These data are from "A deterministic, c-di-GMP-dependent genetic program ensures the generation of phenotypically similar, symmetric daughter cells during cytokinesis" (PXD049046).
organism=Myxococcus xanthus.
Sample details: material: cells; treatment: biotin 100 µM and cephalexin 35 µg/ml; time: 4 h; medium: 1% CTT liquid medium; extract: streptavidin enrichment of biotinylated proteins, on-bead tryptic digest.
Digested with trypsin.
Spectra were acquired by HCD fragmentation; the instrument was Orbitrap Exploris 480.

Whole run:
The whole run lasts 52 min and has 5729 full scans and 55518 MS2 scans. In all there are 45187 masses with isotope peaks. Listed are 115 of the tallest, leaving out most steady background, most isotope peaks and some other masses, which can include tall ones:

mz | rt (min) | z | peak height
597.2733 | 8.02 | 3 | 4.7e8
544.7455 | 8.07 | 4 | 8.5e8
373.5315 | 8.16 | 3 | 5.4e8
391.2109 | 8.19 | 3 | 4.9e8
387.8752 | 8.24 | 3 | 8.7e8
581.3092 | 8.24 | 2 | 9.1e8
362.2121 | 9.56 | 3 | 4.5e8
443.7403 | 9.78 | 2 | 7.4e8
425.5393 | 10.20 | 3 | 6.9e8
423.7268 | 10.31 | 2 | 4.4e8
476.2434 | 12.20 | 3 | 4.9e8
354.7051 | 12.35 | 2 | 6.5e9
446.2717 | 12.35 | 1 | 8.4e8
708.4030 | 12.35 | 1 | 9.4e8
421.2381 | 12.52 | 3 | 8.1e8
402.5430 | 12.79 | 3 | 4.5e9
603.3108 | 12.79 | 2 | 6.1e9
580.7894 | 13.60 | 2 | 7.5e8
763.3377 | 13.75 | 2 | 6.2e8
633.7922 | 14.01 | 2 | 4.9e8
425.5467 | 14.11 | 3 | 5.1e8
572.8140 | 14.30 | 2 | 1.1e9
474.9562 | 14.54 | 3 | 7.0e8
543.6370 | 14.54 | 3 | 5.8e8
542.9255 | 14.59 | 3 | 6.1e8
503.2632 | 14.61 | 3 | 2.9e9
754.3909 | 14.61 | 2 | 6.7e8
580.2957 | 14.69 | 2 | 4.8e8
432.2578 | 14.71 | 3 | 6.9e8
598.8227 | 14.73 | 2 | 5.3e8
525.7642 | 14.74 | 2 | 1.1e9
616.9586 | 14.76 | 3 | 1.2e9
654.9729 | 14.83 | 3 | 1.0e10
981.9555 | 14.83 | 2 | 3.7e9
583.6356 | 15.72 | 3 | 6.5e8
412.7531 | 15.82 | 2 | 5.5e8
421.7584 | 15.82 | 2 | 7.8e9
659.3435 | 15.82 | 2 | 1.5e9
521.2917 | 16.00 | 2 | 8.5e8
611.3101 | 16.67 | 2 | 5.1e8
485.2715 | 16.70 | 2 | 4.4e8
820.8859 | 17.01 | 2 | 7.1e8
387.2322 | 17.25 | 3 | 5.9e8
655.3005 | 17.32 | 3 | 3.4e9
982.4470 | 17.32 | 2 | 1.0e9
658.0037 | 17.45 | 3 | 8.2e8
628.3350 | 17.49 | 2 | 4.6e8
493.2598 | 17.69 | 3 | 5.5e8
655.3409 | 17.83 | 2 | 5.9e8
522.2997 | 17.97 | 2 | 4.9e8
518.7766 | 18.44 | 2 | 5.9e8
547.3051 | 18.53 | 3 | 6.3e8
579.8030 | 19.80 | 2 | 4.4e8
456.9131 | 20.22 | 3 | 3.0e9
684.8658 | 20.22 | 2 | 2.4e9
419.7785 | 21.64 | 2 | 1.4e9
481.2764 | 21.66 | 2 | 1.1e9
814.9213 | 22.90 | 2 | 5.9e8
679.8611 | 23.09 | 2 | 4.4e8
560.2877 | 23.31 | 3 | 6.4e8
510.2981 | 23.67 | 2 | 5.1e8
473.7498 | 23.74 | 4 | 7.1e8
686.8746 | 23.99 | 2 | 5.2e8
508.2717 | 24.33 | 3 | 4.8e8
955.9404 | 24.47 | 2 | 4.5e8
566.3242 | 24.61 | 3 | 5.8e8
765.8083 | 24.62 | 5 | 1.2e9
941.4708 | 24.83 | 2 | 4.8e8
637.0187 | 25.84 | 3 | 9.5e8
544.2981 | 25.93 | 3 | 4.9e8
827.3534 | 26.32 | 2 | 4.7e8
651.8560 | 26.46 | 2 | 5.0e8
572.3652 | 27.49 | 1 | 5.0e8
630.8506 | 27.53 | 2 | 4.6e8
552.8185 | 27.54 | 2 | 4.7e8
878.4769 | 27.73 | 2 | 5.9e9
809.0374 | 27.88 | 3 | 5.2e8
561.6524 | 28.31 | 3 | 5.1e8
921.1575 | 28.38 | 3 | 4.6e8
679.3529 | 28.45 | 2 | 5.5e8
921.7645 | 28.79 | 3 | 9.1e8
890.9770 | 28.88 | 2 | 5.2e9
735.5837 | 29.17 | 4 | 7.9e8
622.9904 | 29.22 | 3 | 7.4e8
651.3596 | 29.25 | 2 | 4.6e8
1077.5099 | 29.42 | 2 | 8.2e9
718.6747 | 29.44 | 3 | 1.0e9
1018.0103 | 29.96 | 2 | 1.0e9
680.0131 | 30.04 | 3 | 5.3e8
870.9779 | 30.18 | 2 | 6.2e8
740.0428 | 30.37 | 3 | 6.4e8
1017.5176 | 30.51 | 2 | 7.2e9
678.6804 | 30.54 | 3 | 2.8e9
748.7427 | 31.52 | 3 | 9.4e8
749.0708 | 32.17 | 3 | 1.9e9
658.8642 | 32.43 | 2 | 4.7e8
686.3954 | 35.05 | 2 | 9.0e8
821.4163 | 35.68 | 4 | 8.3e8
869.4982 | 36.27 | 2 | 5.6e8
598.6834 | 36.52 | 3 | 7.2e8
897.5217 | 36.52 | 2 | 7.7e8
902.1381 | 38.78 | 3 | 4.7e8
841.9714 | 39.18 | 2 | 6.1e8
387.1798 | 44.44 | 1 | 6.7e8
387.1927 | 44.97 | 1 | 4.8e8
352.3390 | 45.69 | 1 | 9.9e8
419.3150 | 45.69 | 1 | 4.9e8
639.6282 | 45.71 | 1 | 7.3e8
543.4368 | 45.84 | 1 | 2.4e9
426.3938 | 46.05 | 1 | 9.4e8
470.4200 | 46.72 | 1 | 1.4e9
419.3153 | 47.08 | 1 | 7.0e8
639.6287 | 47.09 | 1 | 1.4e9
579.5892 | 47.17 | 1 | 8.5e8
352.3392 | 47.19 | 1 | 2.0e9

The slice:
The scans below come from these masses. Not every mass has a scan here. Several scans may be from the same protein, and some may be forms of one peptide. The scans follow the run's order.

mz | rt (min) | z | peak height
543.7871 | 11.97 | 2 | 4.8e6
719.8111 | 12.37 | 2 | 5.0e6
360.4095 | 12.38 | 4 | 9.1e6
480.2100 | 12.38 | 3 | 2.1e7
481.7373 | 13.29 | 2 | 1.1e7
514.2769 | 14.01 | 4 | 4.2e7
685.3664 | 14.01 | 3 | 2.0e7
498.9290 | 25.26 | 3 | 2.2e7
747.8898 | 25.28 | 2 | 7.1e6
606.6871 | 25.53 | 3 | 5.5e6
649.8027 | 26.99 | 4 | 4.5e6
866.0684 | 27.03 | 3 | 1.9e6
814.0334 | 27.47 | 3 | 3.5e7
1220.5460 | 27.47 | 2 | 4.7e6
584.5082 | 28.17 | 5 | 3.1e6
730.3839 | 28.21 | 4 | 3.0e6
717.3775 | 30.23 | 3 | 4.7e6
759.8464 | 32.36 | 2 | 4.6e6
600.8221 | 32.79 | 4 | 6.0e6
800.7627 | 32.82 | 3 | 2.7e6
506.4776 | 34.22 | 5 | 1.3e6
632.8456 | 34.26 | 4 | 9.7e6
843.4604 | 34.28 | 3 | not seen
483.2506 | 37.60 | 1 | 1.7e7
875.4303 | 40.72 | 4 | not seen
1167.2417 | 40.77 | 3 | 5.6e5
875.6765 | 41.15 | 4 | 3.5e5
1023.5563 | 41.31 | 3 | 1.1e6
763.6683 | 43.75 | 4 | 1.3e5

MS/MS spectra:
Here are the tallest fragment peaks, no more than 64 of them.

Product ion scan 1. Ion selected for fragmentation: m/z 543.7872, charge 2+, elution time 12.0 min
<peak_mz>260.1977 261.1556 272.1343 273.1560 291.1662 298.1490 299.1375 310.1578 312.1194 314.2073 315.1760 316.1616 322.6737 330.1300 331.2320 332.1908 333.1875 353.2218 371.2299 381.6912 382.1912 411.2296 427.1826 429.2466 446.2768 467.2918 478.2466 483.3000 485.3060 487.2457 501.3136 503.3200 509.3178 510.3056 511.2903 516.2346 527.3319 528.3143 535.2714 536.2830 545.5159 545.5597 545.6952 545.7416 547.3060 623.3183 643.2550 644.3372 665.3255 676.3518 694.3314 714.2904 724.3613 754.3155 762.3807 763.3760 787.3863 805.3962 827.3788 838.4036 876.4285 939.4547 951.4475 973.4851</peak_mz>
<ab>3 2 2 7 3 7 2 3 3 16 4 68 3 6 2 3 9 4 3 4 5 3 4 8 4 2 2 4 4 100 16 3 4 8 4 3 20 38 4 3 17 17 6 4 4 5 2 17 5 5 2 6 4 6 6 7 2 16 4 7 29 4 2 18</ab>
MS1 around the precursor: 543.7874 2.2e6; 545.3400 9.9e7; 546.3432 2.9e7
Ions assigned: y(2) (260.1977) | y(3) (331.2320) | y(5) (547.3060) | y(6) (676.3518) | y(7) (805.3962) | y(8) (876.4285) | y(9) (973.4851) | y(9)(2+) (487.2457) | b(4) (411.2296) | b(8) (827.3788) | y(3)-NH3 (314.2073) | y(7)-H2O (787.3863) | y(9)-H2O(2+) (478.2466) | p-NH3(2+) (535.2714) | internal-AEE-H2O (312.1194) | internal-AEE (330.1300) | internal-PAEE (427.1826) | internal-PAEESE (643.2550)
Top hit: IPAEESEAIK
ID confidence: very high, 99%

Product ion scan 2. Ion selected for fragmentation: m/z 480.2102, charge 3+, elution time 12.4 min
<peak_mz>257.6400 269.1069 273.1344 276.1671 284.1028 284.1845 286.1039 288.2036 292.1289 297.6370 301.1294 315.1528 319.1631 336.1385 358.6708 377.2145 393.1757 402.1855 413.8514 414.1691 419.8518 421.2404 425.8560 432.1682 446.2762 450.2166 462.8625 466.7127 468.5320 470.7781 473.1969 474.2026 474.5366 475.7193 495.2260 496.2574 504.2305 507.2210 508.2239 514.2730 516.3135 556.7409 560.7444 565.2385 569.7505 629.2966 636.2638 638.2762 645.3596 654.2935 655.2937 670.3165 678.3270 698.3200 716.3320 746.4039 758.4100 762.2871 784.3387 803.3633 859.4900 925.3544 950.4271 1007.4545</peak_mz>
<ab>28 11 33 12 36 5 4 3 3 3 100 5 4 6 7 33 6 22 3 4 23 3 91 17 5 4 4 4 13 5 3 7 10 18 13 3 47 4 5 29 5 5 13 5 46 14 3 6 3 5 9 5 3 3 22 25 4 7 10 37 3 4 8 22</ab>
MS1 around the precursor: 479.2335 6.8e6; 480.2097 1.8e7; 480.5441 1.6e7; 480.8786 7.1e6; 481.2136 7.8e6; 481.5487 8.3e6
Ions assigned: y(2) (276.1671) | y(3) (377.2145) | y(4) (514.2730) | y(4)(2+) (257.6400) | y(5) (629.2966) | y(5)(2+) (315.1528) | y(6) (716.3320) | y(6)(2+) (358.6708) | y(7) (803.3633) | y(7)(2+) (402.1855) | y(8) (950.4271) | y(8)(2+) (475.7193) | y(9) (1007.4545) | y(9)(2+) (504.2305) | y(10)(2+) (569.7505) | y(11)(2+) (638.2762) | y(11)(3+) (425.8560) | b(2) (301.1294) | b(3) (432.1682) | b(5) (636.2638) | b(8) (925.3544) | y(4)-H2O (496.2574) | y(6)-H2O (698.3200) | y(7)-H2O(2+) (393.1757) | y(8)-H2O(2+) (466.7127) | y(9)-H2O(2+) (495.2260) | y(10)-H2O(2+) (560.7444) | a(2) (273.1344) | p-H2O(3+) (474.2026) | p-NH3(3+) (474.5366) | internal-HM (269.1069) | internal-GFS (292.1289) | internal-MGF (336.1385) | internal-HMGF (473.1969)
Top hit: YHMGFSSDHTTR
ID confidence: very high, 99%
Apparently also in the isolation window: VLTEAAVAGK [z=2] - y(6) (516.3135) | y(7) (645.3596) | y(8) (746.4039) | y(9) (859.4900)

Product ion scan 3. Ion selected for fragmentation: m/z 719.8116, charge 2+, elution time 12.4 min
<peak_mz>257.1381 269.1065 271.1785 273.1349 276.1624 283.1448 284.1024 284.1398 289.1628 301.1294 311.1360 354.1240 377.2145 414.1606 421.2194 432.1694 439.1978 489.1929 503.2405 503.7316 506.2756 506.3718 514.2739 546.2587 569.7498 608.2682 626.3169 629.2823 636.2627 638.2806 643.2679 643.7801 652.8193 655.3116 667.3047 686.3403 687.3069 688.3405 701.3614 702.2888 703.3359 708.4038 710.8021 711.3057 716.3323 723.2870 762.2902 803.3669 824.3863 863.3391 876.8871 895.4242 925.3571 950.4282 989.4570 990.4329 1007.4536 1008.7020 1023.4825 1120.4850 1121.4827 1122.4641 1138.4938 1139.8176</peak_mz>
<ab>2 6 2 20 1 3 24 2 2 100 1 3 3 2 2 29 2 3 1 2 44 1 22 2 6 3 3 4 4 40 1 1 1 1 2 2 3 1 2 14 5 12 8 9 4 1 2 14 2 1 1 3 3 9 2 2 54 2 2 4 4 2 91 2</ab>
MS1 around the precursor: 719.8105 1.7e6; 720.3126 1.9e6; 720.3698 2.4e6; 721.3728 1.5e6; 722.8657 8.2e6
Same neutral mass as scan 2, in a different charge state and at about the same time. Recurring here: scan 2's y(3), y(4), y(6), y(7), y(8), y(9), y(10)(2+) and y(11)(2+).
Ions assigned: y(2) (276.1624) | y(3) (377.2145) | y(4) (514.2739) | y(6) (716.3323) | y(7) (803.3669) | y(8) (950.4282) | y(9) (1007.4536) | y(10) (1138.4938) | y(10)(2+) (569.7498) | y(11)(2+) (638.2806) | b(2) (301.1294) | b(3) (432.1694) | b(4) (489.1929) | b(5) (636.2627) | b(6) (723.2870) | b(8) (925.3571) | y(9)-NH3 (990.4329) | y(10)-H2O (1120.4850) | y(11)-H2O(2+) (629.2823) | b(3)-H2O (414.1606) | a(2) (273.1349) | a(5) (608.2682) | p-H2O(2+) (710.8021) | p-NH3(2+) (711.3057) | internal-HM (269.1065) | y(10)-H2O M+1 (1121.4827)
Top hit: YHMGFSSDHTTR
ID confidence: very high, 99%

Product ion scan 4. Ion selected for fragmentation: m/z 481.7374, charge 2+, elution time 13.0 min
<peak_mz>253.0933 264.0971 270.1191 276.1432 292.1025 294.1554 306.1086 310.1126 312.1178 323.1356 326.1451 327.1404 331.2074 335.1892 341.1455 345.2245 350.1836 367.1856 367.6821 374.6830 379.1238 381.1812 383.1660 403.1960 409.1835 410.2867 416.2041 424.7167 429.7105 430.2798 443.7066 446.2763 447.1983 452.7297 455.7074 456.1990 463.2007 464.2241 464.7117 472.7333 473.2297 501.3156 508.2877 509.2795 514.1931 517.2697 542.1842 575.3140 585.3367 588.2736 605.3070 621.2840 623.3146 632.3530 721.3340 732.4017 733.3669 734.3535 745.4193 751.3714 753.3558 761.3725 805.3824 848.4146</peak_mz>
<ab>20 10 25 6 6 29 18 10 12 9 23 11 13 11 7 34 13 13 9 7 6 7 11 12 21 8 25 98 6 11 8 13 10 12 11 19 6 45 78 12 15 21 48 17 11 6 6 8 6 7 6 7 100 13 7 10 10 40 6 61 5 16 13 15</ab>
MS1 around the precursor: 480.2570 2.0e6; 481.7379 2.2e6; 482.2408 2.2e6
Ions assigned: y(3) (345.2245) | y(4) (508.2877) | y(5) (623.3146) | y(6) (751.3714) | y(7)(2+) (424.7167) | y(5)-H2O (605.3070) | y(6)-H2O (733.3669) | y(6)-NH3 (734.3535) | y(6)-H2O(2+) (367.1856) | y(7)-NH3(2+) (416.2041) | b(3)-NH3 (323.1356) | p-H2O(2+) (472.7333) | p-NH3(2+) (473.2297) | internal-PQD (341.1455)
Top hit: NPQDYLGR
ID confidence: very high, 99%

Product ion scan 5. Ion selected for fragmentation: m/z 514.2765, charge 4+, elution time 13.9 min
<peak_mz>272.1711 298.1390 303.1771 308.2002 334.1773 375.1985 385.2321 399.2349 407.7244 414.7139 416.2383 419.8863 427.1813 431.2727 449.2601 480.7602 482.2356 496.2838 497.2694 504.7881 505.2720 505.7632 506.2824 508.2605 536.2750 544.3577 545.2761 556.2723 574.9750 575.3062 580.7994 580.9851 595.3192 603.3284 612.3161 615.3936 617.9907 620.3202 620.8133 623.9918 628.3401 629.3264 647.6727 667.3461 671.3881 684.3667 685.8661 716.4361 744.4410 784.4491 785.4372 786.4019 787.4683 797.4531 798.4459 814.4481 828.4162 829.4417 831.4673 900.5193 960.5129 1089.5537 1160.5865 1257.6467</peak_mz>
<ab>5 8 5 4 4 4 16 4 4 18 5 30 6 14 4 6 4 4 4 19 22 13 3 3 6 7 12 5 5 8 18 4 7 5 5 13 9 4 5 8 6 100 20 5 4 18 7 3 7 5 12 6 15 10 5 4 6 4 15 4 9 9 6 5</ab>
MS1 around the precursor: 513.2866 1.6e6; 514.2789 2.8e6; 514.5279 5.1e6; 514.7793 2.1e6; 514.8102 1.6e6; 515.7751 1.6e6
Ions assigned: y(2) (303.1771) | y(3) (431.2727) | y(4) (544.3577) | y(5) (615.3936) | y(5)(2+) (308.2002) | y(6) (744.4410) | y(7) (831.4673) | y(7)(2+) (416.2383) | y(8) (960.5129) | y(8)(2+) (480.7602) | y(9) (1089.5537) | y(9)(2+) (545.2761) | y(10) (1160.5865) | y(10)(2+) (580.7994) | y(11) (1257.6467) | y(11)(2+) (629.3264) | y(11)(3+) (419.8863) | y(12)(2+) (685.8661) | y(15)(3+) (580.9851) | y(16)(3+) (623.9918) | y(17)(3+) (647.6727) | b(5) (556.2723) | b(6) (684.3667) | b(7) (797.4531) | b(7)(2+) (399.2349) | b(11)(2+) (612.3161) | y(7)-NH3 (814.4481) | y(7)-NH3(2+) (407.7244) | y(9)-H2O(2+) (536.2750) | y(11)-H2O(2+) (620.3202) | y(11)-NH3(2+) (620.8133) | b(6)-NH3 (667.3461) | b(6)-NH3(2+) (334.1773) | internal-PAE (298.1390) | internal-PAEE (427.1813)
Top hit: LAEQNKIPAEESEAIKQR
ID confidence: very high, 99%

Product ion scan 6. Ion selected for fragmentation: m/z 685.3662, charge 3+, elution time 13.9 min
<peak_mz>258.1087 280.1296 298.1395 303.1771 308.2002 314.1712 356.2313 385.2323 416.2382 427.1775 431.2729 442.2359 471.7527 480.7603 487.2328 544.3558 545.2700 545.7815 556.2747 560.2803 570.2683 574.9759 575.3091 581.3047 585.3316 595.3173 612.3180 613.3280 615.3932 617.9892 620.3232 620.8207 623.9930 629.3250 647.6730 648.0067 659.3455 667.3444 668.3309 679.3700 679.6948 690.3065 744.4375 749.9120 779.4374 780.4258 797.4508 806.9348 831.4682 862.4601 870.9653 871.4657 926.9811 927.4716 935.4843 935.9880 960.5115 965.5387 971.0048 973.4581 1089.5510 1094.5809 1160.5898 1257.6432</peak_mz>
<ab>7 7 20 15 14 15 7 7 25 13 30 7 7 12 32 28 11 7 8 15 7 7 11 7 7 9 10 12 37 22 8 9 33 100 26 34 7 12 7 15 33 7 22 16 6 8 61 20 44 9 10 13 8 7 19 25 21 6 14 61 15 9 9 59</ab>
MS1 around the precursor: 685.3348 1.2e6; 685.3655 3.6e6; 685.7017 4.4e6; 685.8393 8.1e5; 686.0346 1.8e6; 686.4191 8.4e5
Same neutral mass as scan 5, in a different charge state and at about the same time. Shared peaks include that scan's y(8), y(8)(2+), y(9), y(10), y(11), y(11)(2+), y(16)(3+) and y(17)(3+).
Ions assigned: y(2) (303.1771) | y(3) (431.2729) | y(4) (544.3558) | y(5) (615.3932) | y(5)(2+) (308.2002) | y(6) (744.4375) | y(7) (831.4682) | y(7)(2+) (416.2382) | y(8) (960.5115) | y(8)(2+) (480.7603) | y(9) (1089.5510) | y(10) (1160.5898) | y(11) (1257.6432) | y(11)(2+) (629.3250) | y(13)(2+) (749.9120) | y(14)(2+) (806.9348) | y(15)(2+) (870.9653) | y(16)(2+) (935.4843) | y(16)(3+) (623.9930) | y(17)(2+) (971.0048) | y(17)(3+) (647.6730) | b(3) (314.1712) | b(5) (556.2747) | b(7) (797.4508) | b(9) (965.5387) | b(10) (1094.5809) | b(11)(2+) (612.3180) | y(8)-H2O(2+) (471.7527) | y(11)-H2O(2+) (620.3232) | y(15)-NH3(2+) (862.4601) | y(16)-NH3(2+) (926.9811) | b(6)-NH3 (667.3444) | b(7)-H2O (779.4374) | b(7)-NH3 (780.4258) | p-H2O(3+) (679.3700) | p-NH3(3+) (679.6948) | internal-EQ (258.1087) | internal-PAE-H2O (280.1296) | internal-PAE (298.1395) | internal-NKI (356.2313) | y(11)-H2O(2+) M+1 (620.8207) | y(17)(3+) M+1 (648.0067) | y(15)(2+) M+1 (871.4657) | y(16)(2+) M+1 (935.9880)
Top hit: LAEQNKIPAEESEAIKQR
ID confidence: very high, 99%

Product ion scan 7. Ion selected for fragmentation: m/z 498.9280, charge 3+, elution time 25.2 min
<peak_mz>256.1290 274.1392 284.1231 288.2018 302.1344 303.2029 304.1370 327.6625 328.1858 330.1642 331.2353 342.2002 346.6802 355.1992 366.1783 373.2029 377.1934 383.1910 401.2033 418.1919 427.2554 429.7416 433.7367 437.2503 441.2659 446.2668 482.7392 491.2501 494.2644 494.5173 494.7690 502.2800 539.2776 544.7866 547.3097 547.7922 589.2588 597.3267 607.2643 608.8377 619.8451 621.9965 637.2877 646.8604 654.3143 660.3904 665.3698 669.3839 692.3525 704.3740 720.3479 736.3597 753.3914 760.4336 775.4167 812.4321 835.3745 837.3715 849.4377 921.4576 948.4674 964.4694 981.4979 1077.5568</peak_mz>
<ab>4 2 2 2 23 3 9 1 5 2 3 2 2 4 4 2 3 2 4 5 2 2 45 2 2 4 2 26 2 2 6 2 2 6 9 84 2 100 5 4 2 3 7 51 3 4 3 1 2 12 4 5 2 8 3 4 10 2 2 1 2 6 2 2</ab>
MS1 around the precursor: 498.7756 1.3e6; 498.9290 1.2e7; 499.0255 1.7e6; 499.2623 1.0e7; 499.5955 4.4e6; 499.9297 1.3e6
Ions assigned: y(4) (654.3143) | y(4)(2+) (327.6625) | y(5)(2+) (377.1934) | y(6)(2+) (433.7367) | y(7) (981.4979) | y(7)(2+) (491.2501) | y(8)(2+) (547.7922) | y(9)(2+) (597.3267) | y(10)(2+) (646.8604) | y(11)(2+) (704.3740) | b(3) (302.1344) | b(4) (401.2033) | y(4)-NH3 (637.2877) | y(5)-NH3 (736.3597) | y(6)-NH3 (849.4377) | y(7)-NH3 (964.4694) | y(7)-NH3(2+) (482.7392) | y(8)-NH3 (1077.5568) | y(8)-NH3(2+) (539.2776) | b(3)-H2O (284.1231) | b(4)-H2O (383.1910) | a(3) (274.1392) | internal-VID (328.1858) | internal-IDL (342.2002) | internal-DVVI (427.2554)
Top hit: SDVVIDLVC[+57.0215]YRR
ID confidence: very high, 99%

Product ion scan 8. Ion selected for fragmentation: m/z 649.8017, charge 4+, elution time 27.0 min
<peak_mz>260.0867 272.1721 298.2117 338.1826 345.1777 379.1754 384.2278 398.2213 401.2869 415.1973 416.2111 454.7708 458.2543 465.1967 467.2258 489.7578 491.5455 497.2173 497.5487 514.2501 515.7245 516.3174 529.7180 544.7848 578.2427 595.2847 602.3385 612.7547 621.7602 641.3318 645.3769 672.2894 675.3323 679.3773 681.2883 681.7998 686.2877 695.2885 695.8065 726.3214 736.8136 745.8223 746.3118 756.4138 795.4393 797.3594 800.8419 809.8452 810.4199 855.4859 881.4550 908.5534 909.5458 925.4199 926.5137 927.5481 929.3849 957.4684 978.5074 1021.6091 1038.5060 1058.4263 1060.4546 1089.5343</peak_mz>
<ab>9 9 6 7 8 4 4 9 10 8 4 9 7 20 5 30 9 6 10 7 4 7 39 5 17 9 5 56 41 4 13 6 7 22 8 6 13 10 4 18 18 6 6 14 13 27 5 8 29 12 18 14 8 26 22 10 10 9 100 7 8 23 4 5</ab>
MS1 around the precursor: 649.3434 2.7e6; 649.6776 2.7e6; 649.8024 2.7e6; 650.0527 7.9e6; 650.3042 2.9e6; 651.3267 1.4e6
Ions assigned: y(3) (401.2869) | y(4) (516.3174) | y(5) (679.3773) | y(6) (810.4199) | y(7) (881.4550) | y(8) (978.5074) | y(8)(2+) (489.7578) | b(4) (514.2501) | b(6)(2+) (379.1754) | b(8) (929.3849) | b(8)(2+) (465.1967) | b(9) (1058.4263) | b(9)(2+) (529.7180) | b(10)(2+) (578.2427) | b(11)(2+) (621.7602) | b(12)(2+) (695.2885) | b(13)(2+) (745.8223) | b(13)(3+) (497.5487) | b(14)(2+) (809.8452) | y(9)-NH3 (1089.5343) | y(9)-H2O(2+) (544.7848) | b(11)-H2O(2+) (612.7547) | b(12)-H2O(2+) (686.2877) | b(13)-H2O(2+) (736.8136) | b(14)-H2O(2+) (800.8419)
Top hit: RYGHNEGDEPSFTQPAMYDIIR
ID confidence: very high, 99%
Apparently also in the isolation window: TPPKTQAALLQAMQEYR [z=3] - y(2) (338.1826) | y(3) (467.2258) | y(4) (595.2847) | y(5) (726.3214) | b(8) (795.4393) | y(6) (797.3594) | y(7) (925.4199) | b(10) (1021.6091) | y(8) (1038.5060)

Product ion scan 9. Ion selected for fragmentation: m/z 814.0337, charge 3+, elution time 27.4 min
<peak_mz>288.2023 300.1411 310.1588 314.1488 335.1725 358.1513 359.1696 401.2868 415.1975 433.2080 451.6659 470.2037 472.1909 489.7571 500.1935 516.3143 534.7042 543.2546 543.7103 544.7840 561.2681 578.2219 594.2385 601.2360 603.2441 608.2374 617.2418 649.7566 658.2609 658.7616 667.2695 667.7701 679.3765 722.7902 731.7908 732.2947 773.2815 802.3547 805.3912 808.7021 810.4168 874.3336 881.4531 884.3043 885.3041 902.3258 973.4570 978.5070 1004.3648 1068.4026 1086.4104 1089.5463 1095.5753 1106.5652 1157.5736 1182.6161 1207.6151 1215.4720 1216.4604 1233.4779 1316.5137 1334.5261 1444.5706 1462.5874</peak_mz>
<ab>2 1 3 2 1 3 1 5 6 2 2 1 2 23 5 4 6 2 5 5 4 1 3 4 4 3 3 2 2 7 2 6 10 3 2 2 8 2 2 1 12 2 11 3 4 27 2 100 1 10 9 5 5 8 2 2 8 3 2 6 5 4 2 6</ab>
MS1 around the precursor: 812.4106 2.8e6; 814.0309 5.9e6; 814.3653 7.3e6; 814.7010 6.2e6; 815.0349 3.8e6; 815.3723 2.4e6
Compared with scan 8, the neutral mass is about 156.10 Da lighter. Shared peaks include scan 8's y(3), y(4), y(5), y(6), y(7), y(8) and y(8)(2+). Shifted by that mass, divided by the ion's charge: scan 8's b(4) to 358.1513 (b(3) here), b(8) to 773.2815 (b(7) here), b(9) to 902.3258 (b(8) here), b(9)(2+) to 451.6659 (b(8)(2+) here), b(10)(2+) to 500.1935 (b(9)(2+) here).
Ions assigned: y(2) (288.2023) | y(3) (401.2868) | y(4) (516.3143) | y(5) (679.3765) | y(6) (810.4168) | y(7) (881.4531) | y(8) (978.5070) | y(8)(2+) (489.7571) | y(9) (1106.5652) | y(10) (1207.6151) | b(3) (358.1513) | b(4) (472.1909) | b(5) (601.2360) | b(6) (658.2609) | b(7) (773.2815) | b(8) (902.3258) | b(8)(2+) (451.6659) | b(9)(2+) (500.1935) | b(10) (1086.4104) | b(10)(2+) (543.7103) | b(11) (1233.4779) | b(11)(2+) (617.2418) | b(12) (1334.5261) | b(12)(2+) (667.7701) | b(13) (1462.5874) | b(13)(2+) (731.7908) | y(9)-NH3 (1089.5463) | y(9)-H2O(2+) (544.7840) | b(8)-NH3 (885.3041) | b(10)-H2O (1068.4026) | b(10)-H2O(2+) (534.7042) | b(11)-H2O (1215.4720) | b(11)-NH3 (1216.4604) | b(11)-H2O(2+) (608.2374) | b(12)-H2O (1316.5137) | b(12)-H2O(2+) (658.7616) | b(13)-H2O (1444.5706) | b(13)-H2O(2+) (722.7902) | a(8) (874.3336) | internal-PSFT (433.2080) | internal-PSFTQ (561.2681) | b(13)(2+) M+1 (732.2947)
Top hit: YGHNEGDEPSFTQPAMYDIIR
ID confidence: very high, 99%

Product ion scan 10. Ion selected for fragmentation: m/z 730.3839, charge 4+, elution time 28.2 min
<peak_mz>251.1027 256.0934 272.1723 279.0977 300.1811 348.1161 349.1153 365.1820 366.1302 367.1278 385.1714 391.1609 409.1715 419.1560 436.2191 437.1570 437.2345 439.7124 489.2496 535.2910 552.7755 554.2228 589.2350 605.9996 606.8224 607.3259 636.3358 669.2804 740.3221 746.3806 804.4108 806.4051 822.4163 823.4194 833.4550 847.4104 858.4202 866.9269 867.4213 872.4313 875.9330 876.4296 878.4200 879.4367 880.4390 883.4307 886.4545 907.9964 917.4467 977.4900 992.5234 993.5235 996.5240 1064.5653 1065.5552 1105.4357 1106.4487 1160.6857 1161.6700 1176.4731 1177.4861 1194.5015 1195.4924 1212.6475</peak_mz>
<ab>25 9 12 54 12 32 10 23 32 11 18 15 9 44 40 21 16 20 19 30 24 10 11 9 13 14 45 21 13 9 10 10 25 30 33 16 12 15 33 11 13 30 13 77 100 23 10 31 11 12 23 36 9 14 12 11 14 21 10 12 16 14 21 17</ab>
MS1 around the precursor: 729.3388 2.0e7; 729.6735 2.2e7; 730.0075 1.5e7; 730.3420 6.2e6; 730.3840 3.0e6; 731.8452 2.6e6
Ions assigned: y(8) (833.4550) | y(17)(2+) (907.9964) | b(7) (847.4104) | b(9)(2+) (552.7755) | b(16)(2+) (886.4545)
Top hit: ARQESQFKEPSALEGLWKPYQGGALK
ID confidence: low, 60%

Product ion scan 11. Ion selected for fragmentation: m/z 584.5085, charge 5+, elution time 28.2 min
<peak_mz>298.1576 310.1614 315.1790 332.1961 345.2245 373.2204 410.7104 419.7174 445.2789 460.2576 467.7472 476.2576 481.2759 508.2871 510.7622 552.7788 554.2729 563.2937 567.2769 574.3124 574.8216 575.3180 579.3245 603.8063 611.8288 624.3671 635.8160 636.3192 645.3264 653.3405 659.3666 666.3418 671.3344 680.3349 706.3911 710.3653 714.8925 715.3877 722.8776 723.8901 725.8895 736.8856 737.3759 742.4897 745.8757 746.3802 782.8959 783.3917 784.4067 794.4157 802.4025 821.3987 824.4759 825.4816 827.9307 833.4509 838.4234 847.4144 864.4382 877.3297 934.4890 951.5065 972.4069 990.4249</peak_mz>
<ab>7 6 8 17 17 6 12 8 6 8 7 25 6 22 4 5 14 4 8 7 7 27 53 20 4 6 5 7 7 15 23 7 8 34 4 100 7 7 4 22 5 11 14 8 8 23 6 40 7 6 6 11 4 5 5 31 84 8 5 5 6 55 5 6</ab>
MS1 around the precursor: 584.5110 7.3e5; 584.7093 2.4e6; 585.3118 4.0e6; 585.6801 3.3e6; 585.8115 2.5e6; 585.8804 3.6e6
Ions assigned: y(5) (445.2789) | y(8) (833.4509) | y(9)(2+) (481.2759) | y(10)(2+) (574.3124) | y(12)(2+) (659.3666) | y(13)(2+) (723.8901) | b(7) (847.4144) | b(9)(2+) (552.7788) | b(12)(2+) (680.3349) | b(13)(2+) (736.8856) | b(17)(3+) (653.3405) | y(13)-H2O(2+) (714.8925) | y(13)-NH3(2+) (715.3877) | b(5)-H2O (554.2729) | b(11)-H2O(2+) (635.8160) | b(12)-H2O(2+) (671.3344) | b(15)-NH3(2+) (821.3987) | b(11)-H2O(2+) M+1 (636.3192)
Top hit: ARQESQFKEPSALEGLWKPYQGGALK
ID confidence: high, 90%
Apparently also in the isolation window: AFLQMAYGLR [z=2] - b(3) (332.1961) | y(3) (345.2245) | b(4) (460.2576) | y(4) (508.2871) | y(5) (579.3245) | y(6) (710.3653) | y(7) (838.4234) | y(8) (951.5065)

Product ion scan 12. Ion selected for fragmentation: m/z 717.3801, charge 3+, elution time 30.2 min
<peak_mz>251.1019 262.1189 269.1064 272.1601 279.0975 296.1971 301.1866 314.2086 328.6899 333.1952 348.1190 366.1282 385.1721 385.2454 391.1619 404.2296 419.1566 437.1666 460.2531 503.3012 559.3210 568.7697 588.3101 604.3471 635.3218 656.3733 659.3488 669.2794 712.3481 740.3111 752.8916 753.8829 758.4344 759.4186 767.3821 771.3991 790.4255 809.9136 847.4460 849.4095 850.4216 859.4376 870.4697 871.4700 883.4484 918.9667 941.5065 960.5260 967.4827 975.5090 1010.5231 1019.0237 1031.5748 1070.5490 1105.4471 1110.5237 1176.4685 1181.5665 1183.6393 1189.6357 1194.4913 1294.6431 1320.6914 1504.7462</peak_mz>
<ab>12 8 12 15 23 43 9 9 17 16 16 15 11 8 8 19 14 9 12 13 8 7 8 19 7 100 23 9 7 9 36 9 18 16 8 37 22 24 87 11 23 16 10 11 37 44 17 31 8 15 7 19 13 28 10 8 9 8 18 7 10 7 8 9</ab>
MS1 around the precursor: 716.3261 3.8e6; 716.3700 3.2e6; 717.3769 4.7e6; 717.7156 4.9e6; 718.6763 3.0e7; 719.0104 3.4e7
Ions assigned: y(4) (460.2531) | y(5) (559.3210) | y(6) (656.3733) | y(6)(2+) (328.6899) | y(7) (771.3991) | y(8) (870.4697) | y(9) (941.5065) | y(10) (1070.5490) | y(11) (1183.6393) | y(12) (1320.6914) | y(14)(2+) (752.8916) | y(15)(2+) (809.9136) | y(16)(2+) (883.4484) | y(17)(2+) (918.9667) | y(18)(2+) (975.5090) | y(19)(2+) (1019.0237) | b(3) (314.2086) | b(4) (385.2454) | b(3)-H2O (296.1971) | internal-FN (262.1189) | internal-SLA (272.1601)
Top hit: LSLAFNPSHLEAVDPVVEGR
ID confidence: very high, 99%

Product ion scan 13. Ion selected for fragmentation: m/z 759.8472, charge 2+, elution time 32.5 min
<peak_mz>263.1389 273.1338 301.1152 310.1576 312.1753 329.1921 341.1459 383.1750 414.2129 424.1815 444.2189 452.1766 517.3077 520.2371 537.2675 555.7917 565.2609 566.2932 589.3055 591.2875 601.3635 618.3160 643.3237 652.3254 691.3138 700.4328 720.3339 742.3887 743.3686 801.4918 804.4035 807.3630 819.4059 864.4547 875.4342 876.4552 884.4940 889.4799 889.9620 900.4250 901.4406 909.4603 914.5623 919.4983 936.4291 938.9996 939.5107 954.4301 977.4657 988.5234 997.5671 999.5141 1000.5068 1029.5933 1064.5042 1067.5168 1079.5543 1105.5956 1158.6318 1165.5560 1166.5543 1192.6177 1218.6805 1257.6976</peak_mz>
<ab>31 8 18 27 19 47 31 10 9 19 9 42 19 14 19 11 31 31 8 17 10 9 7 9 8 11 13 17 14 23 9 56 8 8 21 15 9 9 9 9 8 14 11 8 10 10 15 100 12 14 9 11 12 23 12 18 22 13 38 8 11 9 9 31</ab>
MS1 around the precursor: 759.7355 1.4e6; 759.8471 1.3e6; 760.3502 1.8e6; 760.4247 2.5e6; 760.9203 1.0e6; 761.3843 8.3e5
Ions assigned: y(3) (329.1921) | y(4) (444.2189) | y(5) (591.2875) | y(6) (720.3339) | y(7) (807.3630) | y(8) (954.4301) | y(9) (1067.5168) | b(4) (452.1766) | b(5) (565.2609) | a(4) (424.1815) | a(5) (537.2675) | internal-PDQ (341.1459)
Top hit: [-17.0265]-QPDQIFSEFDGPR
ID confidence: very high, 99%
Apparently also in the isolation window: VYVEDLTVVVLDR [z=2] - b(2) (263.1389) | y(5) (601.3635) | y(6) (700.4328) | y(8) (914.5623) | y(9) (1029.5933) | y(10) (1158.6318) | y(11) (1257.6976)

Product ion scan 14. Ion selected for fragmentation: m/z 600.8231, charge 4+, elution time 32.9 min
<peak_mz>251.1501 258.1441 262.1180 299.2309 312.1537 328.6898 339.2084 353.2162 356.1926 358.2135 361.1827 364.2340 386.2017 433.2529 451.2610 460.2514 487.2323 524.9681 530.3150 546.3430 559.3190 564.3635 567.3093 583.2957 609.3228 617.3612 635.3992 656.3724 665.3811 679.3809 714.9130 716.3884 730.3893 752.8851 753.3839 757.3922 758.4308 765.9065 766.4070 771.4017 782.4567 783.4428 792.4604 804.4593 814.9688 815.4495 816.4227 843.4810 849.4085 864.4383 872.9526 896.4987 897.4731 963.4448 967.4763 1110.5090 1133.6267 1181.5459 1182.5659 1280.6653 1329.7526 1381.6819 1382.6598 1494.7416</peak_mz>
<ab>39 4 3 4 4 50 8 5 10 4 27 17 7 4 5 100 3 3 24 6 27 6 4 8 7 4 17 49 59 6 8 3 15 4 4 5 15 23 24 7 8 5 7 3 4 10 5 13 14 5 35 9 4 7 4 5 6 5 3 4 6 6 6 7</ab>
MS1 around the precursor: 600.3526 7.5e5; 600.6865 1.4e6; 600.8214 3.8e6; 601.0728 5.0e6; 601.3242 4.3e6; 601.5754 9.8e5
Relative to scan 12, this peptide measures about 250.14 Da heavier. The peaks in common include that scan's y(4), y(5), y(6), y(6)(2+), y(7) and y(14)(2+).
Ions assigned: y(3) (361.1827) | y(4) (460.2514) | y(5) (559.3190) | y(6) (656.3724) | y(6)(2+) (328.6898) | y(7) (771.4017) | y(7)(2+) (386.2017) | y(14)(2+) (752.8851) | b(2) (251.1501) | b(3) (364.2340) | b(7) (782.4567) | b(8) (896.4987) | b(11)(2+) (609.3228) | b(13)(2+) (730.3893) | b(14)(2+) (765.9065) | b(16)(2+) (872.9526) | y(7)-H2O (753.3839) | b(4)-H2O (433.2529) | b(5)-H2O (546.3430) | b(14)-NH3(2+) (757.3922) | b(16)-NH3(2+) (864.4383) | internal-FN (262.1180) | internal-VDP (312.1537) | b(14)(2+) M+1 (766.4070)
Top hit: LHLSLAFNPSHLEAVDPVVEGR
ID confidence: very high, 99%

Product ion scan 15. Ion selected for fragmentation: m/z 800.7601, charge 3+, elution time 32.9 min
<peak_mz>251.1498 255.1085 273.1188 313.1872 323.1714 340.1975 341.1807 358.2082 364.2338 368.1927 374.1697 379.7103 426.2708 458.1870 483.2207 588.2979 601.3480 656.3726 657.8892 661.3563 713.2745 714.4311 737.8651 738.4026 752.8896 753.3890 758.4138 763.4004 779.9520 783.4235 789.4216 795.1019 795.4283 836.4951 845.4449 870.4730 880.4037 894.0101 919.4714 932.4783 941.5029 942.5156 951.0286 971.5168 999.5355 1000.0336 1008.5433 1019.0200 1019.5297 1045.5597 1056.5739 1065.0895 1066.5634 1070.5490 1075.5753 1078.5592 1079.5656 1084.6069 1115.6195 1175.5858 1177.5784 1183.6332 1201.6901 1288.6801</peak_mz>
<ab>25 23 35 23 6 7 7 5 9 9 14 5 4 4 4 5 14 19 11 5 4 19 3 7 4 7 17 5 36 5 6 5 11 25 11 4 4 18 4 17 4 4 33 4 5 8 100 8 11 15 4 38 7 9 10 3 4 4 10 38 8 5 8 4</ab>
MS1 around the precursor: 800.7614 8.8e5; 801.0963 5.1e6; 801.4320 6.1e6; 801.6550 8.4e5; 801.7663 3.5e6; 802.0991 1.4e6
Same neutral mass as scan 14, in a different charge state and at about the same time. Shared peaks include that scan's b(2), b(3), y(6) and y(14)(2+).
Ions assigned: y(6) (656.3726) | y(8) (870.4730) | y(9) (941.5029) | y(10) (1070.5490) | y(11) (1183.6332) | y(14)(2+) (752.8896) | y(19)(2+) (1019.0200) | y(20)(2+) (1075.5753) | b(2) (251.1498) | b(3) (364.2338) | y(7)-H2O (753.3890) | y(20)-H2O(2+) (1066.5634) | y(19)(2+) M+1 (1019.5297)
Top hit: LHLSLAFNPSHLEAVDPVVEGR
ID confidence: high, 90%

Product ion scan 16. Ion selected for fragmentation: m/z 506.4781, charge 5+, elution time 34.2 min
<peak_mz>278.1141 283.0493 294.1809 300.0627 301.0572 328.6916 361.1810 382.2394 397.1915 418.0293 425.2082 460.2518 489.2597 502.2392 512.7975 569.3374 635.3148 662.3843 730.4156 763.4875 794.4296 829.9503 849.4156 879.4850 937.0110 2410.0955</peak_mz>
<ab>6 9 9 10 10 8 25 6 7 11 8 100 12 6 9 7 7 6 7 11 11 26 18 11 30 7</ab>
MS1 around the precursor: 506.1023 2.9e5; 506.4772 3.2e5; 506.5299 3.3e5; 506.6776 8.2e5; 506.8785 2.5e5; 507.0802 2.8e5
Against scan 14, this peptide measures about 128.09 Da heavier. The peaks in common include scan 14's y(3), y(4) and y(6)(2+). Moved by the same mass, divided by the ion's charge: scan 14's b(13)(2+) to 794.4296 (b(14)(2+) here), b(14)(2+) to 829.9503 (b(15)(2+) here), b(16)(2+) to 937.0110 (b(17)(2+) here).
Ions assigned: y(3) (361.1810) | y(4) (460.2518) | y(6)(2+) (328.6916) | b(7) (763.4875) | b(7)(2+) (382.2394) | b(9)(2+) (512.7975) | b(14)(2+) (794.4296) | b(15)(2+) (829.9503) | b(16)(2+) (879.4850) | b(17)(2+) (937.0110) | internal-PSHLEA (635.3148)
Top hit: KLHLSLAFNPSHLEAVDPVVEGR
ID confidence: high, 90%

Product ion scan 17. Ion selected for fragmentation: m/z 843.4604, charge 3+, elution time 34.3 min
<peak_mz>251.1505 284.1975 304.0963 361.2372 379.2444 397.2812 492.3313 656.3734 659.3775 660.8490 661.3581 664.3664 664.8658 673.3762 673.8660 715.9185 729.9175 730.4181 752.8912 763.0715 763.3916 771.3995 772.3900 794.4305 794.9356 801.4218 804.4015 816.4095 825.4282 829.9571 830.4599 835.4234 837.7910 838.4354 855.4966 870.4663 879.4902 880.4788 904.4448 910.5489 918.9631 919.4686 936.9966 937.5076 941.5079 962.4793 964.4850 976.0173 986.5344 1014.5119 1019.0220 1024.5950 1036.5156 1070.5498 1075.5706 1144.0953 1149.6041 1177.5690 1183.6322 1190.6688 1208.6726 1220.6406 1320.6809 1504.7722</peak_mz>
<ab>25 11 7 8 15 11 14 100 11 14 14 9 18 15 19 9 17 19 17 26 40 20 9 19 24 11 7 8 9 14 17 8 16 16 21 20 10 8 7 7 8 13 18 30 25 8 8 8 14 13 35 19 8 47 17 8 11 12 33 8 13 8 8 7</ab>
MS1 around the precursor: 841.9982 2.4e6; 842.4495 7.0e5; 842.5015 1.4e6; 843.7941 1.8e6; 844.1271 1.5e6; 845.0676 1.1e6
The same neutral mass as scan 16, at another charge and at about the same time. Recurring here: that scan's b(14)(2+), b(15)(2+), b(16)(2+) and b(17)(2+).
Ions assigned: y(6) (656.3734) | y(7) (771.3995) | y(8) (870.4663) | y(9) (941.5079) | y(10) (1070.5498) | y(11) (1183.6322) | y(12) (1320.6809) | y(12)(2+) (660.8490) | y(14) (1504.7722) | y(14)(2+) (752.8912) | y(17)(2+) (918.9631) | y(19)(2+) (1019.0220) | y(20)(2+) (1075.5706) | y(21)(2+) (1144.0953) | b(3) (379.2444) | b(4) (492.3313) | b(8) (910.5489) | b(9) (1024.5950) | b(11) (1208.6726) | b(12)(2+) (673.3762) | b(13)(2+) (729.9175) | b(14)(2+) (794.4305) | b(15)(2+) (829.9571) | b(16)(2+) (879.4902) | b(17)(2+) (936.9966) | b(3)-H2O (361.2372) | b(11)-H2O (1190.6688) | b(12)-H2O(2+) (664.3664) | b(12)-NH3(2+) (664.8658) | p-NH3(3+) (837.7910) | internal-LH (251.1505) | b(13)(2+) M+1 (730.4181) | b(14)(2+) M+1 (794.9356) | b(15)(2+) M+1 (830.4599) | y(17)(2+) M+1 (919.4686)
Top hit: KLHLSLAFNPSHLEAVDPVVEGR
ID confidence: very high, 99%
Apparently also in the isolation window: DMGYAYMPIADALAGK [z=2] - b(3) (304.0963) | y(9) (855.4966) | y(10) (986.5344) | y(11) (1149.6041) | y(12) (1220.6406)

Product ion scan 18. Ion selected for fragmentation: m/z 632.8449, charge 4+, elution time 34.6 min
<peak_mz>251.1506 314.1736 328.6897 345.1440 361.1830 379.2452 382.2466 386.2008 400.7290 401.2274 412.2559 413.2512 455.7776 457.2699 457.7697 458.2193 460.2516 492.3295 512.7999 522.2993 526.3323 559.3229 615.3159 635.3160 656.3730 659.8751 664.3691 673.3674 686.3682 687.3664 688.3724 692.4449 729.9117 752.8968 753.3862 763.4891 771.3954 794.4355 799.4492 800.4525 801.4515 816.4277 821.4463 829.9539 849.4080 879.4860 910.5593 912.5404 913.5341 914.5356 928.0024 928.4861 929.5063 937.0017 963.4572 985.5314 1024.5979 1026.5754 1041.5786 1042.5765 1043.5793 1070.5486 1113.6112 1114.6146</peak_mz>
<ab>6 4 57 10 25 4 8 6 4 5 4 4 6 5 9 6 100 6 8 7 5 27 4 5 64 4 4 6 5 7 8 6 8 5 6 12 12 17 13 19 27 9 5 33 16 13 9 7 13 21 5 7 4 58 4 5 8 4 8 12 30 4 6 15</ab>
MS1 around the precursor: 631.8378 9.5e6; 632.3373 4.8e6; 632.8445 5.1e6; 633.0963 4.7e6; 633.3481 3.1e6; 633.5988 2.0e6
The same neutral mass as scan 16, at another charge and at about the same time. Recurring here: that scan's b(9)(2+), b(14)(2+), b(15)(2+), b(16)(2+), b(17)(2+), y(3), y(4) and y(6)(2+).
Ions assigned: y(3) (361.1830) | y(4) (460.2516) | y(5) (559.3229) | y(6) (656.3730) | y(6)(2+) (328.6897) | y(7) (771.3954) | y(7)(2+) (386.2008) | y(10) (1070.5486) | y(14)(2+) (752.8968) | b(3) (379.2452) | b(4) (492.3295) | b(6) (692.4449) | b(7) (763.4891) | b(7)(2+) (382.2466) | b(8) (910.5593) | b(8)(2+) (455.7776) | b(9) (1024.5979) | b(9)(2+) (512.7999) | b(12)(2+) (673.3674) | b(13)(2+) (729.9117) | b(14)(2+) (794.4355) | b(15)(2+) (829.9539) | b(16)(2+) (879.4860) | b(17)(2+) (937.0017) | b(18)(2+) (985.5314) | y(7)-H2O (753.3862) | b(12)-H2O(2+) (664.3691) | b(15)-NH3(2+) (821.4463) | b(17)-H2O(2+) (928.0024) | b(17)-NH3(2+) (928.4861) | internal-LH (251.1506) | internal-LEA (314.1736) | internal-PSHLEA (635.3160)
Top hit: KLHLSLAFNPSHLEAVDPVVEGR
ID confidence: very high, 99%

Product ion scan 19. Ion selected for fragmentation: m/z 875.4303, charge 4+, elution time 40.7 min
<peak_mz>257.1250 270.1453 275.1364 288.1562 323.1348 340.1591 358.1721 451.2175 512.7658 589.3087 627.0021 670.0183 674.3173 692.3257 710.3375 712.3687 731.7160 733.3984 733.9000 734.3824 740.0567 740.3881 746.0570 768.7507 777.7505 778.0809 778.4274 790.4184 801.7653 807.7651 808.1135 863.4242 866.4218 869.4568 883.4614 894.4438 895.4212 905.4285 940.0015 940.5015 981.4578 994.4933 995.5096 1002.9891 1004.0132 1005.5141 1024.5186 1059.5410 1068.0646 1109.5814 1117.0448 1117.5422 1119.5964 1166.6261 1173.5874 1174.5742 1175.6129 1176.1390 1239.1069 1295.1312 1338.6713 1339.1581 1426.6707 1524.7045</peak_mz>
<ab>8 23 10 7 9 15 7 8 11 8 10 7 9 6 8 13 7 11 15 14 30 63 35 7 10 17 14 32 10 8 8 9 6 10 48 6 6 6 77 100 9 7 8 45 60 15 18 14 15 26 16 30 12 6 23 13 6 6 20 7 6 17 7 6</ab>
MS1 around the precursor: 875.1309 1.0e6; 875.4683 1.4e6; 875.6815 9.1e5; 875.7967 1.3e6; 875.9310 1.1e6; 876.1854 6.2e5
Ions assigned: y(9) (1024.5186) | y(9)(2+) (512.7658) | y(14) (1524.7045) | y(18)(2+) (1002.9891) | y(19)(2+) (1059.5410) | y(20)(2+) (1117.0448) | y(21)(2+) (1173.5874) | y(22)(2+) (1239.1069) | y(24)(2+) (1338.6713) | b(3) (288.1562) | b(4) (451.2175) | b(7) (710.3375) | b(9) (894.4438) | b(3)-H2O (270.1453) | b(7)-H2O (692.3257) | y(20)(2+) M+1 (1117.5422)
Top hit: SSLYSTAIAQMLDIPVFHVNGDDPEAC[+57.0215]VHIAK
ID confidence: high, 90%

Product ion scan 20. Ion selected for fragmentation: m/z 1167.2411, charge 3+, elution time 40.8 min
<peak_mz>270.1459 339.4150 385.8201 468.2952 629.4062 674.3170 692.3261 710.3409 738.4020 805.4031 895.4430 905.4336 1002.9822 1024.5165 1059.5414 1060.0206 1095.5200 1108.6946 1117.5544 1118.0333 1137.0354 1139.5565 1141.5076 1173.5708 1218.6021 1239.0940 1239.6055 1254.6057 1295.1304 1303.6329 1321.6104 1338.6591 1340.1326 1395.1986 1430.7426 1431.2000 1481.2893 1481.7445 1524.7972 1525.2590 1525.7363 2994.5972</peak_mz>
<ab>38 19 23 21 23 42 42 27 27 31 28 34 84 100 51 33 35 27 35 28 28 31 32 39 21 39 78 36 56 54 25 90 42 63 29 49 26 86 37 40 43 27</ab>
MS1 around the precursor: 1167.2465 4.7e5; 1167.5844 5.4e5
Ions assigned: y(4) (468.2952) | y(9) (1024.5165) | y(10) (1139.5565) | y(18)(2+) (1002.9822) | y(19)(2+) (1059.5414) | y(21)(2+) (1173.5708) | y(22)(2+) (1239.0940) | y(24)(2+) (1338.6591) | y(25)(2+) (1395.1986) | b(7) (710.3409) | b(3)-H2O (270.1459) | b(7)-H2O (692.3261) | b(8)-H2O (805.4031) | y(22)(2+) M+1 (1239.6055)
Top hit: SSLYSTAIAQMLDIPVFHVNGDDPEAC[+57.0215]VHIAK as its M+1 isotope
ID confidence: moderate, 80%
Also possible: SSLYSTAIAQMLDIPVFHVN[+0.9840]GDDPEAC[+57.0215]VHIAK - very low, 5%
A deamidated peptide is hard to tell from a heavier isotope of the unmodified one.

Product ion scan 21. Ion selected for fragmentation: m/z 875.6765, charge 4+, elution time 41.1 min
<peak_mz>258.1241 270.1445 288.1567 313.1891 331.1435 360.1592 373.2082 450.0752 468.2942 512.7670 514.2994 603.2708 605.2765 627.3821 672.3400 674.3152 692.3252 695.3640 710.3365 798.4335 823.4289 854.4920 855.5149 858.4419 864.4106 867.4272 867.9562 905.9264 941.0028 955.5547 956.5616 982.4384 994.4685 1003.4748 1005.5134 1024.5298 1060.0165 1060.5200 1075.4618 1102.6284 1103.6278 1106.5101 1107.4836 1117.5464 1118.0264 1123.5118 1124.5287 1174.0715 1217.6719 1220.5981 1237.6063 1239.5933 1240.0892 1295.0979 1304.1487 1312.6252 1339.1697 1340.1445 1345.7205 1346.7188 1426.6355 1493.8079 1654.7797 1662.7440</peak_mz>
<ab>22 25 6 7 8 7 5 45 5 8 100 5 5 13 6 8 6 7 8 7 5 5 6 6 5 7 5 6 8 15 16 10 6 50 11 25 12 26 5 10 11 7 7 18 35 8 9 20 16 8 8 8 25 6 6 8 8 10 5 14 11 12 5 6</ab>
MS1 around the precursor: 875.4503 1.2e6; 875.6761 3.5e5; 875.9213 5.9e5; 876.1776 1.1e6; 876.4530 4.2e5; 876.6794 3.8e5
Against scan 19, the neutral mass is about 0.98 Da heavier. Shared peaks include scan 19's b(3), b(7), y(9) and y(9)(2+). Moved by the same mass, divided by the ion's charge: scan 19's y(18)(2+) to 1003.4748, y(19)(2+) to 1060.0165, y(20)(2+) to 1117.5464, y(21)(2+) to 1174.0715, y(22)(2+) to 1239.5933.
Ions assigned: y(4) (468.2942) | y(7) (798.4335) | y(9) (1024.5298) | y(9)(2+) (512.7670) | y(13) (1426.6355) | y(15) (1662.7440) | y(18)(2+) (1003.4748) | y(19)(2+) (1060.0165) | y(20)(2+) (1117.5464) | y(21)(2+) (1174.0715) | y(22)(2+) (1239.5933) | b(3) (288.1567) | b(7) (710.3365) | b(8) (823.4289) | y(18)-H2O(2+) (994.4685) | y(23)-NH3(2+) (1295.0979) | y(30)-NH3(2+) (1654.7797) | b(3)-H2O (270.1445) | b(7)-H2O (692.3252) | internal-IAQ (313.1891) | internal-AQM (331.1435) | internal-MLD (360.1592) | internal-STAI (373.2082) | y(19)(2+) M+1 (1060.5200)
Top hit: SSLYSTAIAQMLDIPVFHVN[+0.9840]GDDPEAC[+57.0215]VHIAK
ID confidence: moderate, 80%

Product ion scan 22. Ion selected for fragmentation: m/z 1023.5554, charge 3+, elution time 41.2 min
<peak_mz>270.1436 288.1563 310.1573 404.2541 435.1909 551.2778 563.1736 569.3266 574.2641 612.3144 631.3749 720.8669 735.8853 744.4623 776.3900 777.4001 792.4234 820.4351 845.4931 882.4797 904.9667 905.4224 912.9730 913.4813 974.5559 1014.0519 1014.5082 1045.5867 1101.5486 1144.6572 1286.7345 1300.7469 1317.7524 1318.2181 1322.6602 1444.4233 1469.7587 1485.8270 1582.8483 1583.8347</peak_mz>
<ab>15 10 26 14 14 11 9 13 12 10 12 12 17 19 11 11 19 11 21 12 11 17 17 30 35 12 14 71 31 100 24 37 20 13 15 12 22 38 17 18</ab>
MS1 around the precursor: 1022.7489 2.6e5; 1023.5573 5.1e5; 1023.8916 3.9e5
Ions assigned: y(4) (404.2541) | y(6) (631.3749) | y(7) (744.4623) | y(8) (845.4931) | y(9) (974.5559) | y(10) (1045.5867) | y(11) (1144.6572) | y(13) (1300.7469) | y(15) (1485.8270) | b(3) (288.1563) | b(4) (435.1909) | b(13) (1322.6602) | b(14) (1469.7587) | b(15) (1582.8483) | b(16)(2+) (820.4351) | b(18)(2+) (912.9730) | b(3)-H2O (270.1436) | b(18)(2+) M+1 (913.4813)
Top hit: TSVM[+15.9949]PLLIHGDAAFIGQGVVAETLNLSGLK as its M+1 isotope
ID confidence: very high, 98%

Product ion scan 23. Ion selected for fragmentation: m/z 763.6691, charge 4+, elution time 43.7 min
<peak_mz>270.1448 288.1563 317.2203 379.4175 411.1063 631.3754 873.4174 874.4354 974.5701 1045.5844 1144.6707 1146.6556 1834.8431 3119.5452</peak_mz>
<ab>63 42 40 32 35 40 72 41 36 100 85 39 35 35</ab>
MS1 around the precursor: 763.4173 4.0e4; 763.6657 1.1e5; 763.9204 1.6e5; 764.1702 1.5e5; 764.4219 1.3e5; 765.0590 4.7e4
Ions assigned: y(3) (317.2203) | y(6) (631.3754) | y(9) (974.5701) | y(10) (1045.5844) | y(11) (1144.6707) | b(3) (288.1563) | b(3)-H2O (270.1448)
Top hit: TSVMPLLIHGDAAFIGQGVVAETLNLSGLK
ID confidence: low, 60%

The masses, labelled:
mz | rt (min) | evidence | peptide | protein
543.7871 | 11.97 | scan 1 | IPAEESEAIK | sucA
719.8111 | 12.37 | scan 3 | YHMGFSSDHTTR | sucA
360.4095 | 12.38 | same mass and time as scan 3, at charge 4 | YHMGFSSDHTTR | sucA
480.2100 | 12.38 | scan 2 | YHMGFSSDHTTR | sucA
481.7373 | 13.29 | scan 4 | NPQDYLGR | sucA
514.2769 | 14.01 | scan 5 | LAEQNKIPAEESEAIKQR | sucA
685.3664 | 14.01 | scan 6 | LAEQNKIPAEESEAIKQR | sucA
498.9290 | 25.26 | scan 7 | SDVVIDLVC[+57.0215]YRR | sucA
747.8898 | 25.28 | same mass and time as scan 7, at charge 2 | SDVVIDLVC[+57.0215]YRR | sucA
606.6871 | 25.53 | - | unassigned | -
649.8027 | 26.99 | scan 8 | RYGHNEGDEPSFTQPAMYDIIR | sucA
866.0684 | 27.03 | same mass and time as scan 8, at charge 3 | RYGHNEGDEPSFTQPAMYDIIR | sucA
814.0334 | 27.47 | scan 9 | YGHNEGDEPSFTQPAMYDIIR | sucA
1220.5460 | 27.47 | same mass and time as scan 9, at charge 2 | YGHNEGDEPSFTQPAMYDIIR | sucA
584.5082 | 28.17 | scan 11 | ARQESQFKEPSALEGLWKPYQGGALK | sucA
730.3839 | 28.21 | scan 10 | ARQESQFKEPSALEGLWKPYQGGALK (uncertain) | sucA, if the peptide is right
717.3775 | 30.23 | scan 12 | LSLAFNPSHLEAVDPVVEGR | sucA
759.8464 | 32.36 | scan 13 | [-17.0265]-QPDQIFSEFDGPR | sucA
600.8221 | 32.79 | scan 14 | LHLSLAFNPSHLEAVDPVVEGR | sucA
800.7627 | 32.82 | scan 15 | LHLSLAFNPSHLEAVDPVVEGR | sucA
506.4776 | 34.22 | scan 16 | KLHLSLAFNPSHLEAVDPVVEGR | sucA
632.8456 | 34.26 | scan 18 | KLHLSLAFNPSHLEAVDPVVEGR | sucA
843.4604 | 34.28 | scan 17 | KLHLSLAFNPSHLEAVDPVVEGR | sucA
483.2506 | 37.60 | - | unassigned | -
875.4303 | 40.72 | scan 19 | SSLYSTAIAQMLDIPVFHVNGDDPEAC[+57.0215]VHIAK | sucA
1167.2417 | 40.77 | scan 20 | SSLYSTAIAQMLDIPVFHVNGDDPEAC[+57.0215]VHIAK as its M+1 isotope (uncertain) | sucA
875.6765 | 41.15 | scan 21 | SSLYSTAIAQMLDIPVFHVN[+0.9840]GDDPEAC[+57.0215]VHIAK (uncertain) | sucA, if the peptide is right
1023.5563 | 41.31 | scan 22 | TSVM[+15.9949]PLLIHGDAAFIGQGVVAETLNLSGLK as its M+1 isotope | sucA
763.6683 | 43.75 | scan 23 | TSVMPLLIHGDAAFIGQGVVAETLNLSGLK (uncertain) | sucA, if the peptide is right

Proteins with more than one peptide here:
- Scans 1, 2, 3, 4, 5, 6, 7, 8, 9, 11, 12, 13, 14, 15, 16, 17, 18, 19, 20 and 22: 14 peptides of oxoglutarate dehydrogenase (succinyl-transferring) (sucA, Q1CZK3). These scans cover residues 288-308, 313-324, 328-350, 364-393, 420-451, 462-494, 507-524 and 536-561 of its 963 residues. Scans 10, 21 and 23 may belong here too.